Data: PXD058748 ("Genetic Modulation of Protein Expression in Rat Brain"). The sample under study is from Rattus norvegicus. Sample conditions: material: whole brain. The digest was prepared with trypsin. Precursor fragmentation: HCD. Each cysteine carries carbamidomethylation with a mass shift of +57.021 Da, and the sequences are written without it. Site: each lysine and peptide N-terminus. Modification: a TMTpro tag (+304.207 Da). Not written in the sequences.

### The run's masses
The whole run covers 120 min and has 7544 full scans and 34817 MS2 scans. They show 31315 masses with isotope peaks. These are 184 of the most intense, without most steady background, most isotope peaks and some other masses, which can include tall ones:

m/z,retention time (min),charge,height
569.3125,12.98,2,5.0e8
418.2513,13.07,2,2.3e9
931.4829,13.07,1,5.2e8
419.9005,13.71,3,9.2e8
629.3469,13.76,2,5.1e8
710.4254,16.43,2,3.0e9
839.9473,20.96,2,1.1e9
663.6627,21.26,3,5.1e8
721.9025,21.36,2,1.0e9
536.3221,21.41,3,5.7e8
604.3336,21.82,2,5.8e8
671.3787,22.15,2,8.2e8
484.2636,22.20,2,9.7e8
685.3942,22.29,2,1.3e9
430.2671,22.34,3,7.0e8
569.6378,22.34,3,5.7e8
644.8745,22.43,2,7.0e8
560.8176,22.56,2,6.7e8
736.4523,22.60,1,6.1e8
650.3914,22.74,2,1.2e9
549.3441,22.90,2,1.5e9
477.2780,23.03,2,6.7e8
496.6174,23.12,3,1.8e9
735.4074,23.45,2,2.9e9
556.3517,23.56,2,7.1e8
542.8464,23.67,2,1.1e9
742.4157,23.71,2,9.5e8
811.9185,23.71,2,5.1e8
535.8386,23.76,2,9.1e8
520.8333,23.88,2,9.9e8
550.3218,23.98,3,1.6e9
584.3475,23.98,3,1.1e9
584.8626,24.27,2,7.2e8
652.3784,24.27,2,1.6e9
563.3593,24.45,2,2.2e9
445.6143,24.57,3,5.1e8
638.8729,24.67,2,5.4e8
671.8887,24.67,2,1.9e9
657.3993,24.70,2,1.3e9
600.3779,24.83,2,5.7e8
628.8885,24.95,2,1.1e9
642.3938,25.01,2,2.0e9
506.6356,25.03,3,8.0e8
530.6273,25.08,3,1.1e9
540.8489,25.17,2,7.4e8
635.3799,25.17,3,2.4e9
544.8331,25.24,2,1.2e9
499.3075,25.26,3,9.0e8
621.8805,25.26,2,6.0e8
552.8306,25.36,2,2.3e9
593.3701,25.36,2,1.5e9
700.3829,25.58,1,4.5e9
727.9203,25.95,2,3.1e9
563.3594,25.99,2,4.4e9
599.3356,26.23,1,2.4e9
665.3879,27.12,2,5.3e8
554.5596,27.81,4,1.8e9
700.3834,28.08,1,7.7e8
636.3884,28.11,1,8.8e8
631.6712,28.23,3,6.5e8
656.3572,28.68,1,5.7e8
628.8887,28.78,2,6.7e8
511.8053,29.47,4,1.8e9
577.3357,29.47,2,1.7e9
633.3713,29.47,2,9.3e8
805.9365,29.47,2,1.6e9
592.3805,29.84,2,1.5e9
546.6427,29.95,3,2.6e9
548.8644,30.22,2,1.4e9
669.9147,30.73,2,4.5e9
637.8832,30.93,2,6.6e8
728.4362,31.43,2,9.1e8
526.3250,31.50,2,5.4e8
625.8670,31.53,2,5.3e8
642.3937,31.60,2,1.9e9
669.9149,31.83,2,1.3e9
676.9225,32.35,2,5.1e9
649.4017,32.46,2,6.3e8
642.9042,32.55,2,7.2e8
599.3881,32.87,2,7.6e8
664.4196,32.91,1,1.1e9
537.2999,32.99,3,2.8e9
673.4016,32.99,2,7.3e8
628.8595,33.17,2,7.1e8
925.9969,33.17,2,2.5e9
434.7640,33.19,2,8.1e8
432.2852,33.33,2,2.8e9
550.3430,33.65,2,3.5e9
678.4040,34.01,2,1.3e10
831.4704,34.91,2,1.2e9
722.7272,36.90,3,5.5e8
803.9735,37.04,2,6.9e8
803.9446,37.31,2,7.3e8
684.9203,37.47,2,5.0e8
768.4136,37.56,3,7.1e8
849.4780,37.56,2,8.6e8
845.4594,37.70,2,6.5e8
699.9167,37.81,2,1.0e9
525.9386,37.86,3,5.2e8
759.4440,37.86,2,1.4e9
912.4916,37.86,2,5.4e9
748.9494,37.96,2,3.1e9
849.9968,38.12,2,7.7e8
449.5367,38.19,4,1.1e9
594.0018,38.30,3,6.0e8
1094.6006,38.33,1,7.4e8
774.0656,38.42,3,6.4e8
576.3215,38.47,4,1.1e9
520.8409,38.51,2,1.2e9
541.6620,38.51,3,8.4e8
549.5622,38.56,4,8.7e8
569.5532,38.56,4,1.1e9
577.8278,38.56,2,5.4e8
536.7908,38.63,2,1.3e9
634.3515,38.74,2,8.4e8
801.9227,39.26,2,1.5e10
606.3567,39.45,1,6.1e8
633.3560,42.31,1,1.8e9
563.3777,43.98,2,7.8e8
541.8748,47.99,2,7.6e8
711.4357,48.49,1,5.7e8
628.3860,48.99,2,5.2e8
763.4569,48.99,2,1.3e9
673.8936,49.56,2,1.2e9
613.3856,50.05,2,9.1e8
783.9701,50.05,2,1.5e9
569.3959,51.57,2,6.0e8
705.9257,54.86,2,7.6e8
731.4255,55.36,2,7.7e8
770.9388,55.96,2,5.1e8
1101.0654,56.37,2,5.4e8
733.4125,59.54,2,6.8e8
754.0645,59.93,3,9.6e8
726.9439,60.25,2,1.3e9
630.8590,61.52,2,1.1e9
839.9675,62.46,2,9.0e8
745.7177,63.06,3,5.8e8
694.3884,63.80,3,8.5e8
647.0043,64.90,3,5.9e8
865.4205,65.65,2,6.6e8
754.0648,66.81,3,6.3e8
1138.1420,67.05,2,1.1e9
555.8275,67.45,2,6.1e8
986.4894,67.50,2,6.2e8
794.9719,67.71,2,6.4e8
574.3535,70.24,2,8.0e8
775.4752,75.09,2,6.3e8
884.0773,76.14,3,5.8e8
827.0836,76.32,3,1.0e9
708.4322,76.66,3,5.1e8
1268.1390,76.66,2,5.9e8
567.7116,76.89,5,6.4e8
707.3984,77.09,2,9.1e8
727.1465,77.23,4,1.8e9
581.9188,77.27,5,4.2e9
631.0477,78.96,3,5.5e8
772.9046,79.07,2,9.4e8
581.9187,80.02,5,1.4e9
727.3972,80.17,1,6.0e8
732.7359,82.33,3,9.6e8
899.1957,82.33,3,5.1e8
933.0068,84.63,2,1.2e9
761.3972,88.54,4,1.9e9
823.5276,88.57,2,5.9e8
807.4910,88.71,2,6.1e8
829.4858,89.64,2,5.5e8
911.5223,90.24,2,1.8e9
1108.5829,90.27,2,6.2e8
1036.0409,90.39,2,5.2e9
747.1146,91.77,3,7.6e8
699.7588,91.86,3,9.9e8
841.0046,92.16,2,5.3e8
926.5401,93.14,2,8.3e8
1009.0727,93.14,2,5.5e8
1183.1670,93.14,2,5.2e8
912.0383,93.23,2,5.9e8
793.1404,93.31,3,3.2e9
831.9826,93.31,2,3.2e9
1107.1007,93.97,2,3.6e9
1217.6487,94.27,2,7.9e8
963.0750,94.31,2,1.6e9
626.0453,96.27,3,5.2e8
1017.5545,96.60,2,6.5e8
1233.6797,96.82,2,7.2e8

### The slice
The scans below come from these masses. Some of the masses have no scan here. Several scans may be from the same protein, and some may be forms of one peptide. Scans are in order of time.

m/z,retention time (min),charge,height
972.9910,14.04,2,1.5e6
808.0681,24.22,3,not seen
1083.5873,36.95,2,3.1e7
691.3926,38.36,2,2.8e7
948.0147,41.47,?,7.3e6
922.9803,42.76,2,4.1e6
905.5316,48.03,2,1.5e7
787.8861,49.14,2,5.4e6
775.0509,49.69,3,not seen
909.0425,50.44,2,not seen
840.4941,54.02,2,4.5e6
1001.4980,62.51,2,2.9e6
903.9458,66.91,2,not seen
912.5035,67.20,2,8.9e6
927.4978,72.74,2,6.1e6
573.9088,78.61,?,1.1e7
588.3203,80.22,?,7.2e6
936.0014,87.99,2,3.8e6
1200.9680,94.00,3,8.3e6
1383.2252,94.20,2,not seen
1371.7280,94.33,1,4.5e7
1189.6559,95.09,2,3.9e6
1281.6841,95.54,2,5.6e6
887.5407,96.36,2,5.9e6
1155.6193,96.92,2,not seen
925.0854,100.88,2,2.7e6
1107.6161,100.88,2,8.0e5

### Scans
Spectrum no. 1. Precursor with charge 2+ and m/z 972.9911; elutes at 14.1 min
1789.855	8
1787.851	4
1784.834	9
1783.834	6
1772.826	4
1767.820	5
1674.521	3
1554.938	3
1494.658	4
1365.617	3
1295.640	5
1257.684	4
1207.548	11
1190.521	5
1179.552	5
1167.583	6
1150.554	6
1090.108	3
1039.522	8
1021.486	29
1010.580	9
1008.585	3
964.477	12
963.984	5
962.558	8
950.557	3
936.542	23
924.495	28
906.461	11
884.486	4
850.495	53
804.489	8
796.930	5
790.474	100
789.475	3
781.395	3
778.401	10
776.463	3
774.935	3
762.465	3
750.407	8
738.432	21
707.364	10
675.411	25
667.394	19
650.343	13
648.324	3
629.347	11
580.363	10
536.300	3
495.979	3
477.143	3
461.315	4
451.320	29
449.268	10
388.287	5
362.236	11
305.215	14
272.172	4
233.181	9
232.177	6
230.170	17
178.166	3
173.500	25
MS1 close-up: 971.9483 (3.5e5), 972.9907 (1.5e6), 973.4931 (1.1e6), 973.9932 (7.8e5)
Leading candidate: GSSNGAQDGEASEK (0.99)
Matched peaks: 451.320 [y1 +K], 580.363 [y2 +E], 667.394 [y3 +S], 738.432 [y4 +A], 924.495 [y6 +GE], 1039.522 [y7 +D], 1167.583 [y8 +Q], 1295.640 [y10 +GA], 648.324 [y10++], 362.236 [b1 +G], 449.268 [b2 +S], 536.300 [b3 +S], 650.343 [b4 +N], 707.364 [b5 +G], 778.401 [b6 +A], 906.461 [b7 +Q], 1021.486 [b8 +D], 1207.548 [b10 +GE], 1365.617 [b12 +AS], 1494.658 [b13 +E], 1150.554 [y8-NH3], 1190.521 [b10-NH3], 750.407 [a6], 1179.552 [a10], 963.984 [precursor-H2O++], 964.477 [precursor-NH3++], 305.215 [intact tag]

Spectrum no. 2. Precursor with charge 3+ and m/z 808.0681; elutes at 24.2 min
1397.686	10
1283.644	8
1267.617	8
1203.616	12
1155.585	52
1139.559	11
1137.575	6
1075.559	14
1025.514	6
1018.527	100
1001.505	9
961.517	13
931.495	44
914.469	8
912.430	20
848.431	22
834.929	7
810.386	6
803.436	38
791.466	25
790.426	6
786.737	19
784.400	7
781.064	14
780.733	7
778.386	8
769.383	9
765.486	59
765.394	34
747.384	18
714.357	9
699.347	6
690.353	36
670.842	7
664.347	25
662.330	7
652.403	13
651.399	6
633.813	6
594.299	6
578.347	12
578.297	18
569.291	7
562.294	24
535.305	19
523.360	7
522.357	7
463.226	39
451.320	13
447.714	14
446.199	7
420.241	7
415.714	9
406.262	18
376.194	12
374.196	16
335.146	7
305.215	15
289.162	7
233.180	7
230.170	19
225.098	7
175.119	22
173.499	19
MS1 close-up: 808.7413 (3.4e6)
Leading candidate: TEETM(ox)LNQHSQLQVSSNR (0.99)
Matched peaks: 175.119 [y1 +R], 289.162 [y2 +N], 376.194 [y3 +S], 463.226 [y4 +S], 562.294 [y5 +V], 690.353 [y6 +Q], 803.436 [y7 +L], 931.495 [y8 +Q], 1018.527 [y9 +S], 1155.585 [y10 +H], 578.297 [y10++], 1283.644 [y11 +Q], 1397.686 [y12 +N], 699.347 [y12++], 406.262 [b1 +T], 535.305 [b2 +E], 664.347 [b3 +E], 765.394 [b4 +T], 912.430 [b5 +M(ox)], 1025.514 [b6 +L], 1139.559 [b7 +N], 1267.617 [b8 +Q], 810.386 [b11++ +HSQ], 446.199 [y4-NH3], 914.469 [y8-NH3], 1001.505 [y9-NH3], 1137.575 [y10-H2O], 569.291 [y10-H2O++], 633.813 [y11-NH3++], 747.384 [b4-H2O], 848.431 [b5-CH4SO], 961.517 [b6-CH4SO], 1075.559 [b7-CH4SO], 1203.616 [b8-CH4SO], 786.737 [precursor-CH4SO+++], 225.098 [internal-HS], 305.215 [intact tag]

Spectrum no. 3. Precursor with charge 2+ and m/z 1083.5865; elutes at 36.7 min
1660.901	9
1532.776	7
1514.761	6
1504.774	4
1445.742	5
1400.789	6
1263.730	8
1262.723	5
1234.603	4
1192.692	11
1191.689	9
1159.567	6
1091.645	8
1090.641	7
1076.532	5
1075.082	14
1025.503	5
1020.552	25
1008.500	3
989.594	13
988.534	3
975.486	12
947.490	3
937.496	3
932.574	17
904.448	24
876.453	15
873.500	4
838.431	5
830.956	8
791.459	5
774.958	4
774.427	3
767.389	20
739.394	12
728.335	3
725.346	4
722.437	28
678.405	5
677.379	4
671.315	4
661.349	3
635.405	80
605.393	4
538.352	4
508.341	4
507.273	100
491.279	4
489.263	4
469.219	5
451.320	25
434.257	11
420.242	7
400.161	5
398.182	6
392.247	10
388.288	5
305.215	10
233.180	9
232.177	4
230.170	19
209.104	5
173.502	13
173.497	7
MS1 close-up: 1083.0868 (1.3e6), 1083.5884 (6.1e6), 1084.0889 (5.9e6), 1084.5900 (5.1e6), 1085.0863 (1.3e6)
Leading candidate: SDPYHATTGPLSPSK (0.99)
Matched peaks: 451.320 [y1 +K], 538.352 [y2 +S], 635.405 [y3 +P], 722.437 [y4 +S], 932.574 [y6 +PL], 989.594 [y7 +G], 1090.641 [y8 +T], 1191.689 [y9 +T], 1262.723 [y10 +A], 392.247 [b1 +S], 507.273 [b2 +D], 767.389 [b4 +PY], 904.448 [b5 +H], 975.486 [b6 +A], 1076.532 [b7 +T], 1234.603 [b9 +TG], 489.263 [b2-H2O], 1159.567 [b8-H2O], 739.394 [a4], 876.453 [a5], 947.490 [a6], 1075.082 [precursor-NH3++], 209.104 [internal-HA], 398.182 [internal-PYH], 469.219 [internal-PYHA], 671.315 [internal-PYHATT], 305.215 [intact tag], 1091.645 [y8 isotope], 1192.692 [y9 isotope], 1263.730 [y10 isotope]

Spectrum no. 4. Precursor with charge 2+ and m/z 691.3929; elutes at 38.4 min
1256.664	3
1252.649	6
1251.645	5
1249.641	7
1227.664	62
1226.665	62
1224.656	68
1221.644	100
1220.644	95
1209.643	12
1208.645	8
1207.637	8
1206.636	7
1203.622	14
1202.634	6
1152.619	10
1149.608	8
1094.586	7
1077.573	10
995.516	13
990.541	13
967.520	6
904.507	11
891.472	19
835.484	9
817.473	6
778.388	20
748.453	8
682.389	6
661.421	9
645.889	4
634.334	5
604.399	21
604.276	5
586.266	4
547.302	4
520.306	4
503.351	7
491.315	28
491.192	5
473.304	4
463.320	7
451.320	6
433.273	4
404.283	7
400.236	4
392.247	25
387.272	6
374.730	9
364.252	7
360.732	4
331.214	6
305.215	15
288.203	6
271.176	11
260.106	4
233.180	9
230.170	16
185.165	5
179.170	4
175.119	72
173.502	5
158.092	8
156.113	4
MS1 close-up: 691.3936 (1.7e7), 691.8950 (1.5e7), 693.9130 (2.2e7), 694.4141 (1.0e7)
Leading candidate: SVIGSSCVIR (0.99)
Matched peaks: 175.119 [y1 +R], 288.203 [y2 +I], 387.272 [y3 +V], 547.302 [y4 +C], 634.334 [y5 +S], 778.388 [y7 +GS], 891.472 [y8 +I], 990.541 [y9 +V], 392.247 [b1 +S], 491.315 [b2 +V], 604.399 [b3 +I], 661.421 [b4 +G], 748.453 [b5 +S], 835.484 [b6 +S], 995.516 [b7 +C], 1094.586 [b8 +V], 158.092 [y1-NH3], 271.176 [y2-NH3], 473.304 [b2-H2O], 817.473 [b6-H2O], 364.252 [a1], 463.320 [a2], 967.520 [a7], 682.389 [precursor-H2O++], 305.215 [intact tag]

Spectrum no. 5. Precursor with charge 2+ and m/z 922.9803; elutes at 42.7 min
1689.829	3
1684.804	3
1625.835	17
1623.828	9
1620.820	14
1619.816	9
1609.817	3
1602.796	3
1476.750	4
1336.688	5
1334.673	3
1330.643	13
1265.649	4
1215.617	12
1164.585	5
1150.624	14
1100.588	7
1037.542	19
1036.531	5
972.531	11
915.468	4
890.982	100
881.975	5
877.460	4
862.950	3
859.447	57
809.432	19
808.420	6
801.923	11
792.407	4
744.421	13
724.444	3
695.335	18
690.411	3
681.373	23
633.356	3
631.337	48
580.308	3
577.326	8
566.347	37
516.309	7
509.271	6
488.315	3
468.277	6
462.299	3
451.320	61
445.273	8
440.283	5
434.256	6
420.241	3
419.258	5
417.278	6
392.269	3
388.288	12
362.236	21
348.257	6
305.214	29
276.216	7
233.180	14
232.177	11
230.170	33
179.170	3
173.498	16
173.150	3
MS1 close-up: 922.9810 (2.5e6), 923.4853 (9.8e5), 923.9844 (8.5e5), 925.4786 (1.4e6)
Leading candidate: GM(ox)ADIDIQDDK (0.99)
Matched peaks: 451.320 [y1 +K], 566.347 [y2 +D], 681.373 [y3 +D], 809.432 [y4 +Q], 1037.542 [y6 +DI], 1150.624 [y7 +I], 1265.649 [y8 +D], 1336.688 [y9 +A], 362.236 [b1 +G], 509.271 [b2 +M(ox)], 580.308 [b3 +A], 695.335 [b4 +D], 808.420 [b5 +I], 1036.531 [b7 +DI], 1164.585 [b8 +Q], 792.407 [y4-NH3], 445.273 [b2-CH4SO], 516.309 [b3-CH4SO], 631.337 [b4-CH4SO], 744.421 [b5-CH4SO], 859.447 [b6-CH4SO], 972.531 [b7-CH4SO], 1100.588 [b8-CH4SO], 1215.617 [b9-CH4SO], 1330.643 [b10-CH4SO], 890.982 [precursor-CH4SO++], 305.214 [intact tag]

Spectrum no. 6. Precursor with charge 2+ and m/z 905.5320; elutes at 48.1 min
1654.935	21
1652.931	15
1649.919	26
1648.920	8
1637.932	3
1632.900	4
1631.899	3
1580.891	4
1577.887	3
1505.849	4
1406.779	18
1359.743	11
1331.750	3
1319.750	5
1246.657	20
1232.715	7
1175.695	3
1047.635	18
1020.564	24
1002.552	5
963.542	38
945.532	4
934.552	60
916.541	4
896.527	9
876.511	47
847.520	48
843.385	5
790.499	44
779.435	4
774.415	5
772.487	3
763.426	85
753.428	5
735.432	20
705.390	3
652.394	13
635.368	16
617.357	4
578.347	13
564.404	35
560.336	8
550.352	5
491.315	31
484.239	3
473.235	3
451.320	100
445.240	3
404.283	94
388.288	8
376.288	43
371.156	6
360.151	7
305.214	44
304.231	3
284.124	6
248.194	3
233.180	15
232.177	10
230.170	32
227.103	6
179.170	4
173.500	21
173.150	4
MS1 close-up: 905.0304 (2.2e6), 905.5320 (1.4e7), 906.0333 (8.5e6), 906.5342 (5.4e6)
Leading candidate: VSSGQISGPEIK (0.99)
Matched peaks: 451.320 [y1 +K], 564.404 [y2 +I], 790.499 [y4 +PE], 847.520 [y5 +G], 934.552 [y6 +S], 1047.635 [y7 +I], 1175.695 [y8 +Q], 1232.715 [y9 +G], 1319.750 [y10 +S], 1406.779 [y11 +S], 404.283 [b1 +V], 491.315 [b2 +S], 578.347 [b3 +S], 635.368 [b4 +G], 763.426 [b5 +Q], 876.511 [b6 +I], 963.542 [b7 +S], 1020.564 [b8 +G], 1246.657 [b10 +PE], 1359.743 [b11 +I], 772.487 [y4-H2O], 916.541 [y6-H2O], 560.336 [b3-H2O], 617.357 [b4-H2O], 945.532 [b7-H2O], 1002.552 [b8-H2O], 376.288 [a1], 550.352 [a3], 735.432 [a5], 1331.750 [a11], 896.527 [precursor-H2O++], 227.103 [internal-PE], 284.124 [internal-GPE], 360.151 [internal-SSGQ], 371.156 [internal-SGPE], 305.214 [intact tag]

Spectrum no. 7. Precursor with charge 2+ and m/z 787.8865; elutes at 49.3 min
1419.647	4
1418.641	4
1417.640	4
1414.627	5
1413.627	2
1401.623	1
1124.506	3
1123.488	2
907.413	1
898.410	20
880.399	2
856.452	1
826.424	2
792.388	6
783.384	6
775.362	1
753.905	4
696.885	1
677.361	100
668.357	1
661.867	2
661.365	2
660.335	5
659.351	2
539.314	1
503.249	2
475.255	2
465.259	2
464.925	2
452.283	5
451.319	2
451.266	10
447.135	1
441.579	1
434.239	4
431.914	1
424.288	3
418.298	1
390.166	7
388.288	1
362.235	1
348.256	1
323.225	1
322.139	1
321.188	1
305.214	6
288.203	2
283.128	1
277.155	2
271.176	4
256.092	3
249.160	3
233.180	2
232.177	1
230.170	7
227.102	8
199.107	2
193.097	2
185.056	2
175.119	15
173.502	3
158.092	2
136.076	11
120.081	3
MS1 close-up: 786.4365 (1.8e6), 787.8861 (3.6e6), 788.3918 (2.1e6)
Leading candidate: FSEDDPEYLR (0.99)
Matched peaks: 175.119 [y1 +R], 288.203 [y2 +L], 451.266 [y3 +Y], 677.361 [y5 +PE], 792.388 [y6 +D], 907.413 [y7 +D], 1123.488 [y9 +SE], 452.283 [b1 +F], 539.314 [b2 +S], 668.357 [b3 +E], 783.384 [b4 +D], 898.410 [b5 +D], 1124.506 [b7 +PE], 158.092 [y1-NH3], 271.176 [y2-NH3], 434.239 [y3-NH3], 659.351 [y5-H2O], 660.335 [y5-NH3], 775.362 [y6-NH3], 880.399 [b5-H2O], 424.288 [a1], 199.107 [internal-PE-CO], 227.102 [internal-PE], 249.160 [internal-YL-CO], 277.155 [internal-YL], 390.166 [internal-PEY], 447.135 [internal-SEDD], 503.249 [internal-PEYL], 120.081 [F immonium], 136.076 [Y immonium], 305.214 [intact tag]

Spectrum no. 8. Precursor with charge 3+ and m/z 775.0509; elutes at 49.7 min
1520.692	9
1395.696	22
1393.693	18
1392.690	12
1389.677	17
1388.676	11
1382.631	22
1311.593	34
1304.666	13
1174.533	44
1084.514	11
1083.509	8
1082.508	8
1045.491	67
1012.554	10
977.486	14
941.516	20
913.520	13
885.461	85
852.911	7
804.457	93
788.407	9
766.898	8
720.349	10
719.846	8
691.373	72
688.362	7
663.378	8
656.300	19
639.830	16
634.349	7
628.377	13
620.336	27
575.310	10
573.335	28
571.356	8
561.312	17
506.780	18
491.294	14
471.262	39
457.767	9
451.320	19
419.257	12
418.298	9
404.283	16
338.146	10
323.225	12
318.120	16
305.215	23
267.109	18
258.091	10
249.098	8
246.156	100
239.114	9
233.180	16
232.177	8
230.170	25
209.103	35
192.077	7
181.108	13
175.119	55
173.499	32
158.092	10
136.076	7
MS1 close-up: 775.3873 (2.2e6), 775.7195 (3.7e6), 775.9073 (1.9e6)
Leading candidate: WEALHAHECPCGPSLVR (0.99)
Matched peaks: 175.119 [y1 +R], 571.356 [y5], 628.377 [y6 +G], 788.407 [y7 +C], 885.461 [y8 +P], 1045.491 [y9 +C], 1174.533 [y10 +E], 1311.593 [y11 +H], 656.300 [y11++], 1382.631 [y12 +A], 491.294 [b1 +W], 620.336 [b2 +E], 691.373 [b3 +A], 804.457 [b4 +L], 941.516 [b5 +H], 471.262 [b5++], 1012.554 [b6 +A], 506.780 [b6++], 575.310 [b7++ +H], 639.830 [b8++ +E], 719.846 [b9++ +C], 158.092 [y1-NH3], 663.378 [a3], 913.520 [a5], 181.108 [internal-HA-CO], 209.103 [internal-HA], 239.114 [internal-HE-CO], 249.098 [internal-HE-H2O], 258.091 [internal-CP], 267.109 [internal-HE], 338.146 [internal-AHE], 305.215 [intact tag], 720.349 [b9++ isotope]

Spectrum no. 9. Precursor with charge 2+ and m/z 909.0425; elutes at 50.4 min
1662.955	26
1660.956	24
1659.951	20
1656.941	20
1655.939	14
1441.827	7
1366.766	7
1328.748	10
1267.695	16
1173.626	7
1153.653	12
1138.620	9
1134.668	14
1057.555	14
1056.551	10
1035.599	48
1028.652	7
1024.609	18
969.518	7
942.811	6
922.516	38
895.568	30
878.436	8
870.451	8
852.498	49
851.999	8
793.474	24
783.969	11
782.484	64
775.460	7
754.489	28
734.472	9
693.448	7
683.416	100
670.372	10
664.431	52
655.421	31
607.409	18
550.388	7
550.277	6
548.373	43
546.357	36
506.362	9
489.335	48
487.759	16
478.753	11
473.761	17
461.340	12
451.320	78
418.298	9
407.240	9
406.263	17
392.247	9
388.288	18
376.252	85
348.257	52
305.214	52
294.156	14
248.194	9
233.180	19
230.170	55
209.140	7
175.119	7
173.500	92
Leading candidate: AIGHVIEEGGVK (0.99)
Matched peaks: 451.320 [y1 +K], 550.388 [y2 +V], 607.409 [y3 +G], 664.431 [y4 +G], 793.474 [y5 +E], 922.516 [y6 +E], 1035.599 [y7 +I], 1134.668 [y8 +V], 1328.748 [y10 +GH], 1441.827 [y11 +I], 376.252 [b1 +A], 489.335 [b2 +I], 546.357 [b3 +G], 683.416 [b4 +H], 782.484 [b5 +V], 895.568 [b6 +I], 1024.609 [b7 +E], 1153.653 [b8 +E], 1267.695 [b10 +GG], 1366.766 [b11 +V], 775.460 [y5-H2O], 348.257 [a1], 461.340 [a2], 655.421 [a4], 754.489 [a5], 294.156 [internal-GHV], 407.240 [internal-IGHV], 305.214 [intact tag]

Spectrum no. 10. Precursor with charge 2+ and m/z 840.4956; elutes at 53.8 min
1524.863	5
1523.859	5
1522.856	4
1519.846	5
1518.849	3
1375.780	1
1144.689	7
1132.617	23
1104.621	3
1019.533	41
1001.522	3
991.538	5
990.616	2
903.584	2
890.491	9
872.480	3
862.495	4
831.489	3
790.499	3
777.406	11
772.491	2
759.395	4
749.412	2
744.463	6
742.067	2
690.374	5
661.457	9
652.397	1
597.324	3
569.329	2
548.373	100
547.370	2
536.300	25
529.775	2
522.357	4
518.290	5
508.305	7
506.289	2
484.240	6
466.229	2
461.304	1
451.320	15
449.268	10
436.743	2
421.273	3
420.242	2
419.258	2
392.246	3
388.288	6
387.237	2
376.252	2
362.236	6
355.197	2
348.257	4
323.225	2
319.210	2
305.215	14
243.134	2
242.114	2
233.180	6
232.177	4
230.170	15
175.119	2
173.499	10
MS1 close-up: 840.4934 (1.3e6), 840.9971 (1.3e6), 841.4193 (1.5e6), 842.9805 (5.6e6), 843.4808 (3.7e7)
Leading candidate: GSSPGSLEIPK (0.99)
Matched peaks: 451.320 [y1 +K], 548.373 [y2 +P], 661.457 [y3 +I], 790.499 [y4 +E], 903.584 [y5 +L], 990.616 [y6 +S], 1144.689 [y8 +PG], 362.236 [b1 +G], 449.268 [b2 +S], 536.300 [b3 +S], 690.374 [b5 +PG], 777.406 [b6 +S], 890.491 [b7 +L], 1019.533 [b8 +E], 1132.617 [b9 +I], 772.491 [y4-H2O], 518.290 [b3-H2O], 759.395 [b6-H2O], 872.480 [b7-H2O], 1001.522 [b8-H2O], 421.273 [a2], 508.305 [a3], 749.412 [a6], 862.495 [a7], 991.538 [a8], 1104.621 [a9], 831.489 [precursor-H2O++], 242.114 [internal-SPG], 243.134 [internal-LE], 355.197 [internal-PGSL], 484.240 [internal-PGSLE], 597.324 [internal-PGSLEI], 305.215 [intact tag]

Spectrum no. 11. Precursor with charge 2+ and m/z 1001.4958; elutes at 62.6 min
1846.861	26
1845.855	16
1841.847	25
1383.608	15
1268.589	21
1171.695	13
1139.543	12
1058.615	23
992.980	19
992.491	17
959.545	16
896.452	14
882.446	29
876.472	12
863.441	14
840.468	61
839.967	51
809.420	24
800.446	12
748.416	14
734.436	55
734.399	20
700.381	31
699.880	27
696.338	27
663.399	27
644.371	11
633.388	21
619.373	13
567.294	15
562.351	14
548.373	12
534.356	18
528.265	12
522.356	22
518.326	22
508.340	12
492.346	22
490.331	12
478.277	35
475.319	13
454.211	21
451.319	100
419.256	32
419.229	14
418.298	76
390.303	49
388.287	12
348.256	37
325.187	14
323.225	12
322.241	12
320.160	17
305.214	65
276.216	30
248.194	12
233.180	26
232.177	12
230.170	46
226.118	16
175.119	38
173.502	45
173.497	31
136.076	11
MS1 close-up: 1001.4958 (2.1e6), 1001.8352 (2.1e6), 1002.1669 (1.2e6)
Leading candidate: NVTDEQEGFAEGFVR (0.99)
Matched peaks: 175.119 [y1 +R], 478.277 [y4 +GFV], 882.446 [y8], 1139.543 [y10 +QE], 1268.589 [y11 +E], 1383.608 [y12 +D], 419.256 [b1 +N], 518.326 [b2 +V], 619.373 [b3 +T], 734.399 [b4 +D], 863.441 [b5 +E], 490.331 [a2], 992.491 [precursor-H2O++], 992.980 [precursor-NH3++], 305.214 [intact tag]

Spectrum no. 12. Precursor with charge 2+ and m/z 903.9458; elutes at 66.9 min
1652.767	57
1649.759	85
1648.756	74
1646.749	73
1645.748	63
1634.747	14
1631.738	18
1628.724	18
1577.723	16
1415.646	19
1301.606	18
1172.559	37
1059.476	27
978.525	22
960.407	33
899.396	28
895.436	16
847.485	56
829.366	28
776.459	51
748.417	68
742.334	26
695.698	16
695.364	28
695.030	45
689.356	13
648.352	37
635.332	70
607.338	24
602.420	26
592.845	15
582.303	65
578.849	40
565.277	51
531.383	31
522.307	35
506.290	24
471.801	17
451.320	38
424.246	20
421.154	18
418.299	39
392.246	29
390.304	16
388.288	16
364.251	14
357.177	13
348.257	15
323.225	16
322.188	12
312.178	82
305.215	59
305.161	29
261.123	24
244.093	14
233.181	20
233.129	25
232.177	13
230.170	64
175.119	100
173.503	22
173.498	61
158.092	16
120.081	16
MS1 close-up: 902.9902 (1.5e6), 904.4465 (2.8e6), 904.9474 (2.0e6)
Leading candidate: SNELVMSCPYFR (0.99)
Matched peaks: 175.119 [y1 +R], 322.188 [y2 +F], 582.303 [y4 +PY], 742.334 [y5 +C], 829.366 [y6 +S], 960.407 [y7 +M], 1059.476 [y8 +V], 1172.559 [y9 +L], 1301.606 [y10 +E], 1415.646 [y11 +N], 392.246 [b1 +S], 506.290 [b2 +N], 635.332 [b3 +E], 748.417 [b4 +L], 847.485 [b5 +V], 978.525 [b6 +M], 158.092 [y1-NH3], 305.161 [y2-NH3], 565.277 [y4-NH3], 364.251 [a1], 607.338 [a3], 895.436 [precursor-NH3++], 357.177 [internal-NEL], 421.154 [internal-CPY], 120.081 [F immonium], 305.215 [intact tag]

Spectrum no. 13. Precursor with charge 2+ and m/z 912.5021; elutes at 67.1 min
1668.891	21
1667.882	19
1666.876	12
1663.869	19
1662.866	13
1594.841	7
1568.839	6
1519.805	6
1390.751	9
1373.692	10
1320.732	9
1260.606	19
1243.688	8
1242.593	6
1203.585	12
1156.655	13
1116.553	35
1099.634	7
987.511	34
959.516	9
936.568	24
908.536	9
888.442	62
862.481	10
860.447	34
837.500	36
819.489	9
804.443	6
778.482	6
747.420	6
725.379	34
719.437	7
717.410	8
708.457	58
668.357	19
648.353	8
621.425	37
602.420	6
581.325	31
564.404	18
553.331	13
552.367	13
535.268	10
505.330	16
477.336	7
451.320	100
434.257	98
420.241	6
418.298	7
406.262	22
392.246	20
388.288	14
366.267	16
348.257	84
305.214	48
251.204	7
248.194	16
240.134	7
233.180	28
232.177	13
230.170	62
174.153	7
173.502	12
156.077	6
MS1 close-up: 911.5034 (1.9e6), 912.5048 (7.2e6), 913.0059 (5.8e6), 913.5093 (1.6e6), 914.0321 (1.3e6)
Leading candidate: EFSGYVESGLK (0.99)
Matched peaks: 451.320 [y1 +K], 564.404 [y2 +L], 621.425 [y3 +G], 708.457 [y4 +S], 837.500 [y5 +E], 936.568 [y6 +V], 1099.634 [y7 +Y], 1156.655 [y8 +G], 1243.688 [y9 +S], 1390.751 [y10 +F], 434.257 [b1 +E], 581.325 [b2 +F], 668.357 [b3 +S], 725.379 [b4 +G], 888.442 [b5 +Y], 987.511 [b6 +V], 1116.553 [b7 +E], 1203.585 [b8 +S], 1260.606 [b9 +G], 1373.692 [b10 +L], 819.489 [y5-H2O], 1242.593 [b9-H2O], 406.262 [a1], 553.331 [a2], 860.447 [a5], 959.516 [a6], 305.214 [intact tag]

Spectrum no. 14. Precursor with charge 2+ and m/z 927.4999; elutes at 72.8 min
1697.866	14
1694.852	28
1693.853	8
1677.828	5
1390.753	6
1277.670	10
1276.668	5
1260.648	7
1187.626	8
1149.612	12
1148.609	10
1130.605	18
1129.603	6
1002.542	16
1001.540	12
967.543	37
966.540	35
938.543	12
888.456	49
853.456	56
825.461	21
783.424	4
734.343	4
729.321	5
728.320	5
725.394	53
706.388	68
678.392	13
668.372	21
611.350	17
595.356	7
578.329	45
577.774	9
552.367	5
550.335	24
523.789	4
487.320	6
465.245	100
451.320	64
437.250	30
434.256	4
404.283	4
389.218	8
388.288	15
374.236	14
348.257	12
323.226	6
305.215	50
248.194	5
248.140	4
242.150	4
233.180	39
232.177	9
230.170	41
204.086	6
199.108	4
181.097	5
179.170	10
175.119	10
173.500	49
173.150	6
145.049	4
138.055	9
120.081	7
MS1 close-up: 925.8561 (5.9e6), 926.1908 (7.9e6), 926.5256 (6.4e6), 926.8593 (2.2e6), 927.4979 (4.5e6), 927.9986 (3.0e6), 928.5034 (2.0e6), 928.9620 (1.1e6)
Leading candidate: CIQFIYGGCK (0.99)
Matched peaks: 451.320 [y1 +K], 611.350 [y2 +C], 668.372 [y3 +G], 725.394 [y4 +G], 888.456 [y5 +Y], 1001.540 [y6 +I], 1148.609 [y7 +F], 1276.668 [y8 +Q], 465.245 [b1 +C], 578.329 [b2 +I], 706.388 [b3 +Q], 853.456 [b4 +F], 966.540 [b5 +I], 1129.603 [b6 +Y], 437.250 [a1], 550.335 [a2], 678.392 [a3], 825.461 [a4], 938.543 [a5], 242.150 [internal-IQ], 389.218 [internal-IQF], 120.081 [F immonium], 305.215 [intact tag], 967.543 [b5 isotope], 1149.612 [y7 isotope]

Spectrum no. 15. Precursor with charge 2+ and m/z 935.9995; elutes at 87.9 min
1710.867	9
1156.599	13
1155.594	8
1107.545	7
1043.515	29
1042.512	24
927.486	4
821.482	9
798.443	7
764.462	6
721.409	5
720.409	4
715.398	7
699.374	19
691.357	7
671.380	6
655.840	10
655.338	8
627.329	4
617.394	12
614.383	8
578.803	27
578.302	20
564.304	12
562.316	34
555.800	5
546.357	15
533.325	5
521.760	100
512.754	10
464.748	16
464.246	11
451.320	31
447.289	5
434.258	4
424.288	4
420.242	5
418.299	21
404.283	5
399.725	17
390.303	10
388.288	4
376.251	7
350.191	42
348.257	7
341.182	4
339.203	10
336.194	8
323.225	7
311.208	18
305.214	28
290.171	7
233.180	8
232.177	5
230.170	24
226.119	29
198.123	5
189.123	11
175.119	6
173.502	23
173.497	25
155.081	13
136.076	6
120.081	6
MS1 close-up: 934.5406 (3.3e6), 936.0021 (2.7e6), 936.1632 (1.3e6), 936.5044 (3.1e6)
Leading candidate: LQAFGFCEYK (0.99)
Matched peaks: 451.320 [y1 +K], 614.383 [y2 +Y], 1107.545 [y6], 418.299 [b1 +L], 546.357 [b2 +Q], 617.394 [b3 +A], 764.462 [b4 +F], 821.482 [b5 +G], 390.303 [a1], 927.486 [precursor-NH3++], 120.081 [F immonium], 136.076 [Y immonium], 305.214 [intact tag]

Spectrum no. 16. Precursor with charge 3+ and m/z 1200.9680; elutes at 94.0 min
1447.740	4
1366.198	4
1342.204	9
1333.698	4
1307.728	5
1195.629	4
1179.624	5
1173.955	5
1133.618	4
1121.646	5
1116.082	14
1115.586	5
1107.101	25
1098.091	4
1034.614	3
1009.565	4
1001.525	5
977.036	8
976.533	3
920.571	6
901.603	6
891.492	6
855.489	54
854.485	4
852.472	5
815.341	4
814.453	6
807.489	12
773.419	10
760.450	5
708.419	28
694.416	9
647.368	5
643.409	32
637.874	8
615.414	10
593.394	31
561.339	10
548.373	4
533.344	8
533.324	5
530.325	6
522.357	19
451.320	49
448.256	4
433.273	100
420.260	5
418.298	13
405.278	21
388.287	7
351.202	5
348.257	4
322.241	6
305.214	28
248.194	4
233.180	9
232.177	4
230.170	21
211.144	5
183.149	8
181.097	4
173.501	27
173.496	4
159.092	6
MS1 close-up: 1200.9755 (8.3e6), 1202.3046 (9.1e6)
Leading candidate: QPIPDPGLM(ox)PLPDTASDLDWSNLVDAAK (0.99)
Matched peaks: 451.320 [y1 +K], 522.357 [y2 +A], 593.394 [y3 +A], 708.419 [y4 +D], 807.489 [y5 +V], 920.571 [y6 +L], 1034.614 [y7 +N], 1121.646 [y8 +S], 1307.728 [y9 +W], 433.273 [b1 +Q], 530.325 [b2 +P], 643.409 [b3 +I], 855.489 [b5 +PD], 1009.565 [b7 +PG], 405.278 [a1], 615.414 [a3], 1179.624 [precursor-CH4SO+++], 183.149 [internal-PI-CO], 211.144 [internal-PI], 159.092 [W immonium], 305.214 [intact tag]

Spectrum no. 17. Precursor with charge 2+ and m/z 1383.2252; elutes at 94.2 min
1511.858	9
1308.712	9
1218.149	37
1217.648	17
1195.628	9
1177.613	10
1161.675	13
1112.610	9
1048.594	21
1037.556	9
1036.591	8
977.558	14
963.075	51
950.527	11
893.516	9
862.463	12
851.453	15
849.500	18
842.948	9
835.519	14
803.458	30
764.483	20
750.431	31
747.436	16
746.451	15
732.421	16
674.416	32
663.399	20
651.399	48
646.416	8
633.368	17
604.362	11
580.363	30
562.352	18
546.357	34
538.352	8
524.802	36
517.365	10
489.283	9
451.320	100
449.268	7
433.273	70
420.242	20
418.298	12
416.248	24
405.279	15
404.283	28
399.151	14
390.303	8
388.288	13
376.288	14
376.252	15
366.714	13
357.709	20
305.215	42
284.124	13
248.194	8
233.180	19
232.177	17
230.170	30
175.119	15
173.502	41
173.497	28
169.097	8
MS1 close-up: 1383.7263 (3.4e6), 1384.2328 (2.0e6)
Leading candidate: QLQEFSSAIEEYNSALAEK (0.99)
Matched peaks: 451.320 [y1 +K], 580.363 [y2 +E], 651.399 [y3 +A], 764.483 [y4 +L], 835.519 [y5 +A], 1036.591 [y7 +NS], 433.273 [b1 +Q], 546.357 [b2 +L], 674.416 [b3 +Q], 803.458 [b4 +E], 950.527 [b5 +F], 1037.556 [b6 +S], 1195.628 [b8 +SA], 1308.712 [b9 +I], 562.352 [y2-H2O], 1177.613 [b8-H2O], 405.279 [a1], 646.416 [a3], 305.215 [intact tag]

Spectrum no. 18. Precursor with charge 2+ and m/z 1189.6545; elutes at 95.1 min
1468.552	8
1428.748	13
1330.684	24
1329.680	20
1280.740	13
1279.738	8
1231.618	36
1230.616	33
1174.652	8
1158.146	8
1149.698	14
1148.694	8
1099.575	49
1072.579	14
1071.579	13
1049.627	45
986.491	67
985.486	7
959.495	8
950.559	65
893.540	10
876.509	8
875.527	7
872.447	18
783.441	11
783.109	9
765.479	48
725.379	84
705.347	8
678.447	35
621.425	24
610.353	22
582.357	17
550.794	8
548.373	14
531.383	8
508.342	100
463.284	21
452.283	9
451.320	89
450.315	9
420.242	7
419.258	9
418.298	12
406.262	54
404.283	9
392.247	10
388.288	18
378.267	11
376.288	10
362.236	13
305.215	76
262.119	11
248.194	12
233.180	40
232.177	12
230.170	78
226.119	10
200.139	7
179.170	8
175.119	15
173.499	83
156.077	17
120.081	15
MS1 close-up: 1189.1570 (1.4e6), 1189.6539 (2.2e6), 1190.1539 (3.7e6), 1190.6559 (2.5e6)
Leading candidate: TGFDFNIMVVGQSGLGK (0.99)
Matched peaks: 451.320 [y1 +K], 508.342 [y2 +G], 621.425 [y3 +L], 678.447 [y4 +G], 765.479 [y5 +S], 893.540 [y6 +Q], 950.559 [y7 +G], 1049.627 [y8 +V], 1148.694 [y9 +V], 1279.738 [y10 +M], 406.262 [b1 +T], 463.284 [b2 +G], 610.353 [b3 +F], 725.379 [b4 +D], 872.447 [b5 +F], 986.491 [b6 +N], 1099.575 [b7 +I], 1230.616 [b8 +M], 1329.680 [b9 +V], 1428.748 [b10 +V], 875.527 [y6-H2O], 876.509 [y6-NH3], 378.267 [a1], 582.357 [a3], 1071.579 [a7], 262.119 [internal-FN], 120.081 [F immonium], 305.215 [intact tag], 1072.579 [a7 isotope], 1231.618 [b8 isotope], 1330.684 [b9 isotope]

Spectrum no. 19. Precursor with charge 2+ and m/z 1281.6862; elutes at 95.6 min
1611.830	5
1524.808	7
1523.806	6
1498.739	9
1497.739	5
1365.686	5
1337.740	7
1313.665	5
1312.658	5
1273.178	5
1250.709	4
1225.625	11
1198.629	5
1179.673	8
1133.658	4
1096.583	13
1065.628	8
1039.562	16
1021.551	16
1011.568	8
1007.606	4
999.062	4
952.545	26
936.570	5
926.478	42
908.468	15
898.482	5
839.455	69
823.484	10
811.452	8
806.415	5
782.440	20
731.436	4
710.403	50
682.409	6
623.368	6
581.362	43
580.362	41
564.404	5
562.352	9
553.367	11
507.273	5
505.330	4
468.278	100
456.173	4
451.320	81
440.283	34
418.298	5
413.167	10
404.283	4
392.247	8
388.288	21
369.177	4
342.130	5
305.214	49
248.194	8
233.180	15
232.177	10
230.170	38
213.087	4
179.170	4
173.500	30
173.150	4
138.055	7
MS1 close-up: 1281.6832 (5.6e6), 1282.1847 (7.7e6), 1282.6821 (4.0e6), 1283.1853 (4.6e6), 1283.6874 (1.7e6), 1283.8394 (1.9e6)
Leading candidate: YIEESIGESANLLGAMEK (0.99)
Matched peaks: 451.320 [y1 +K], 580.362 [y2 +E], 782.440 [y4 +AM], 952.545 [y6 +LG], 1065.628 [y7 +L], 1179.673 [y8 +N], 1250.709 [y9 +A], 1337.740 [y10 +S], 1523.806 [y12 +GE], 468.278 [b1 +Y], 581.362 [b2 +I], 710.403 [b3 +E], 926.478 [b5 +ES], 1039.562 [b6 +I], 1096.583 [b7 +G], 1225.625 [b8 +E], 1312.658 [b9 +S], 1497.739 [b11 +AN], 562.352 [y2-H2O], 908.468 [b5-H2O], 1021.551 [b6-H2O], 1365.686 [b10-H2O], 440.283 [a1], 553.367 [a2], 682.409 [a3], 898.482 [a5], 1011.568 [a6], 1273.178 [precursor-NH3++], 305.214 [intact tag], 1313.665 [b9 isotope], 1498.739 [b11 isotope], 1524.808 [y12 isotope]

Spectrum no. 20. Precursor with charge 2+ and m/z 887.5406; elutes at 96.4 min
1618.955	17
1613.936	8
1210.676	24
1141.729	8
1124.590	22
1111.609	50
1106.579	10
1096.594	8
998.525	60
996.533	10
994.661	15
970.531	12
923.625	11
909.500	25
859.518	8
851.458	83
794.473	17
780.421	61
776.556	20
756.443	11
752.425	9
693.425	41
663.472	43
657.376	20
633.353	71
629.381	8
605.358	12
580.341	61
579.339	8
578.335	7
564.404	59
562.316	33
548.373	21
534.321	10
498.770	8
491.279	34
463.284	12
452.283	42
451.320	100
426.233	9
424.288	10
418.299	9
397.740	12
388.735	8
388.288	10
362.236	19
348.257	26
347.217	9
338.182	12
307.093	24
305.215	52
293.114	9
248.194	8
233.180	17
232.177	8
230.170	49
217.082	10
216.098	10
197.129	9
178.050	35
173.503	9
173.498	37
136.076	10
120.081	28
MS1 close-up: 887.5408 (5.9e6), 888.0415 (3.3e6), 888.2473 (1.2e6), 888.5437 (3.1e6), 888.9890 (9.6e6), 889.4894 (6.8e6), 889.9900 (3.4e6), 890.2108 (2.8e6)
Leading candidate: GEAAFAFIVLK (0.99)
Matched peaks: 451.320 [y1 +K], 564.404 [y2 +L], 663.472 [y3 +V], 776.556 [y4 +I], 923.625 [y5 +F], 994.661 [y6 +A], 1141.729 [y7 +F], 362.236 [b1 +G], 491.279 [b2 +E], 562.316 [b3 +A], 633.353 [b4 +A], 780.421 [b5 +F], 851.458 [b6 +A], 998.525 [b7 +F], 1111.609 [b8 +I], 1210.676 [b9 +V], 463.284 [a2], 534.321 [a3], 605.358 [a4], 752.425 [a5], 970.531 [a7], 120.081 [F immonium], 305.215 [intact tag]

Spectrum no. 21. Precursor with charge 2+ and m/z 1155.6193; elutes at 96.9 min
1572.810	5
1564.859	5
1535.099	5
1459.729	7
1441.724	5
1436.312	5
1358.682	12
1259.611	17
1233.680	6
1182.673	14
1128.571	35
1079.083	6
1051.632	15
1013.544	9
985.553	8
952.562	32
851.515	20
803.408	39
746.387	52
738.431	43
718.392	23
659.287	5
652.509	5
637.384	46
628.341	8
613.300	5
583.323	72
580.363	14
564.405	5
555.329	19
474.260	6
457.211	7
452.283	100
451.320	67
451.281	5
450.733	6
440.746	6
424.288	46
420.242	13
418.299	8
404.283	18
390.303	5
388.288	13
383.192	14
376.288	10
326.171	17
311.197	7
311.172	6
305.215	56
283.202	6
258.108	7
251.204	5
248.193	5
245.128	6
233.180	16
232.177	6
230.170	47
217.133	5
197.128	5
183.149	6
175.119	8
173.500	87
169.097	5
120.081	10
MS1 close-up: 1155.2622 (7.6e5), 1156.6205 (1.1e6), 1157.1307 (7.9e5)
Leading candidate: FMYGPLDMVTLTGEK (0.99)
Matched peaks: 451.320 [y1 +K], 580.363 [y2 +E], 637.384 [y3 +G], 738.431 [y4 +T], 851.515 [y5 +L], 952.562 [y6 +T], 1051.632 [y7 +V], 1182.673 [y8 +M], 1564.859 [y12], 452.283 [b1 +F], 583.323 [b2 +M], 746.387 [b3 +Y], 803.408 [b4 +G], 1013.544 [b6 +PL], 1128.571 [b7 +D], 1259.611 [b8 +M], 1358.682 [b9 +V], 1459.729 [b10 +T], 1572.810 [b11 +L], 1441.724 [b10-H2O], 424.288 [a1], 555.329 [a2], 718.392 [a3], 985.553 [a6], 326.171 [internal-PLD], 383.192 [internal-GPLD], 457.211 [internal-PLDM], 120.081 [F immonium], 305.215 [intact tag]

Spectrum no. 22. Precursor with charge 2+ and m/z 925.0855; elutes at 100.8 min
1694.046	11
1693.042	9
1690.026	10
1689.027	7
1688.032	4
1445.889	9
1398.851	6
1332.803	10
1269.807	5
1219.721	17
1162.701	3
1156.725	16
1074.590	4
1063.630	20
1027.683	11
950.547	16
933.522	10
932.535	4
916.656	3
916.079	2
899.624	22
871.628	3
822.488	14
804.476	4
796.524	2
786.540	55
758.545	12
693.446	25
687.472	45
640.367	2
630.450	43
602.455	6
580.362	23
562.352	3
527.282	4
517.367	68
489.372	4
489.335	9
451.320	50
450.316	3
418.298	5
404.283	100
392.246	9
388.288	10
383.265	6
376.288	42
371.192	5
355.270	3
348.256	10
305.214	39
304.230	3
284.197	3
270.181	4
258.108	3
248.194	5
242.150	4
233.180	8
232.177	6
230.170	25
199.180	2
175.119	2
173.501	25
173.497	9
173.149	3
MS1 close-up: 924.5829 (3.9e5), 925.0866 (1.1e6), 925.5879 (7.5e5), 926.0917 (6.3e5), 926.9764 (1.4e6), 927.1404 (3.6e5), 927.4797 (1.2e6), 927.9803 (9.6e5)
Leading candidate: VLLGVIQELEK (0.99)
Matched peaks: 451.320 [y1 +K], 580.362 [y2 +E], 693.446 [y3 +L], 822.488 [y4 +E], 950.547 [y5 +Q], 1063.630 [y6 +I], 1162.701 [y7 +V], 1219.721 [y8 +G], 1332.803 [y9 +L], 1445.889 [y10 +L], 404.283 [b1 +V], 517.367 [b2 +L], 630.450 [b3 +L], 687.472 [b4 +G], 786.540 [b5 +V], 899.624 [b6 +I], 1027.683 [b7 +Q], 1156.725 [b8 +E], 1269.807 [b9 +L], 1398.851 [b10 +E], 562.352 [y2-H2O], 804.476 [y4-H2O], 932.535 [y5-H2O], 933.522 [y5-NH3], 376.288 [a1], 489.372 [a2], 602.455 [a3], 758.545 [a5], 871.628 [a6], 916.079 [precursor-H2O++], 242.150 [internal-IQ], 258.108 [internal-QE], 270.181 [internal-LGV], 284.197 [internal-LLG], 371.192 [internal-IQE], 383.265 [internal-LLGV], 305.214 [intact tag]

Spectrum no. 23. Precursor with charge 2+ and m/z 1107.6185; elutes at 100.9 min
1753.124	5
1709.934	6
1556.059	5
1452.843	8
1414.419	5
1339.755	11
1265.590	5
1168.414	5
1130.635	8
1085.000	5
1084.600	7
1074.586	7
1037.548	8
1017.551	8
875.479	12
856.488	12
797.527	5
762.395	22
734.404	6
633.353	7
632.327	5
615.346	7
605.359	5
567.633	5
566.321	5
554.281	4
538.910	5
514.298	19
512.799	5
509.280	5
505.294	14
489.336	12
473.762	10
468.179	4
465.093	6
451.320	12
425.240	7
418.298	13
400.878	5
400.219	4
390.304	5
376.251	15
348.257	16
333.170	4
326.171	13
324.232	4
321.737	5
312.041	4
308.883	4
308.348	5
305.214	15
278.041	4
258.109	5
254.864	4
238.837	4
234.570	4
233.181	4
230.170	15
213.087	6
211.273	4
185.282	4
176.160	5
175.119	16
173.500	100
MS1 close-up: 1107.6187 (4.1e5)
Leading candidate: AEQEIAALVEQLTPIER (0.99)
Matched peaks: 175.119 [y1 +R], 514.298 [y4 +PIE], 615.346 [y5 +T], 856.488 [y7 +QL], 1084.600 [y9 +VE], 1339.755 [y12 +AAL], 1452.843 [y13 +I], 1709.934 [y15 +QE], 376.251 [b1 +A], 505.294 [b2 +E], 633.353 [b3 +Q], 762.395 [b4 +E], 875.479 [b5 +I], 1017.551 [b7 +AA], 1130.635 [b8 +L], 400.219 [y3-NH3], 348.257 [a1], 605.359 [a3], 734.404 [a4], 305.214 [intact tag]

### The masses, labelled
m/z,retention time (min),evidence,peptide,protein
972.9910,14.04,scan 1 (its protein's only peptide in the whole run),GSSNGAQDGEASEK,Mettl16 (rests on one peptide)
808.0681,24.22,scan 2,TEETM(ox)LNQHSQLQVSSNR,Prickle2
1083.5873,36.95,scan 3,SDPYHATTGPLSPSK,Gja1
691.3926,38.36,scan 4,SVIGSSCVIR,Eif2b3
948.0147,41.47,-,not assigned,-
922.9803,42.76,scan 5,GM(ox)ADIDIQDDK,Arhgap21
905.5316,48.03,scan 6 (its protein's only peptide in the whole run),VSSGQISGPEIK,Ahnak (rests on one peptide)
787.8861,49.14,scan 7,FSEDDPEYLR,Add2
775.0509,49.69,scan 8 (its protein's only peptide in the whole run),WEALHAHECPCGPSLVR,Hccs (rests on one peptide)
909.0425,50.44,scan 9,AIGHVIEEGGVK,Septin3
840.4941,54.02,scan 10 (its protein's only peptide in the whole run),GSSPGSLEIPK,Ralgapa1 (rests on one peptide)
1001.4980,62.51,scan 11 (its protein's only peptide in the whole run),NVTDEQEGFAEGFVR,Jun (rests on one peptide)
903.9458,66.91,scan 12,SNELVMSCPYFR,Sipa1l1
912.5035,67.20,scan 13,EFSGYVESGLK,Anxa7
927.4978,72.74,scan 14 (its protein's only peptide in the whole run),CIQFIYGGCK,Ambp (rests on one peptide)
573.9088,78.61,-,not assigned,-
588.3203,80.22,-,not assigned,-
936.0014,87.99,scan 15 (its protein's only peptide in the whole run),LQAFGFCEYK,Rbm25 (rests on one peptide)
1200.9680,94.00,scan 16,QPIPDPGLM(ox)PLPDTASDLDWSNLVDAAK,Sipa1l1
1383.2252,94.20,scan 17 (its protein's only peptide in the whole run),QLQEFSSAIEEYNSALAEK,Zw10 (rests on one peptide)
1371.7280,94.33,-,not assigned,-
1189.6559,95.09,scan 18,TGFDFNIMVVGQSGLGK,Septin3
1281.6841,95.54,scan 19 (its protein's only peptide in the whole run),YIEESIGESANLLGAMEK,Slc17a6 (rests on one peptide)
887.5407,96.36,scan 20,GEAAFAFIVLK,Acss1
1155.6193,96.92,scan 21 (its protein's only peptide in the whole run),FMYGPLDMVTLTGEK,Pitpnm2 (rests on one peptide)
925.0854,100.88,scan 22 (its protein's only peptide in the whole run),VLLGVIQELEK,Insyn2a (rests on one peptide)
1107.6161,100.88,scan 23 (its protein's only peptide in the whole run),AEQEIAALVEQLTPIER,Srcap (rests on one peptide)

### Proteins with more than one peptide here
- Scans 9 and 18: 2 peptides of Neuronal-specific septin-3 (Septin3, Q9WU34). These scans cover residues 58-74 and 107-118 of its 358 residues.
- Scans 12 and 16: 2 peptides of Signal-induced proliferation-associated 1-like protein 1 (Sipa1l1, O35412). These scans cover residues 407-418 and 1678-1705 of its 1822 residues.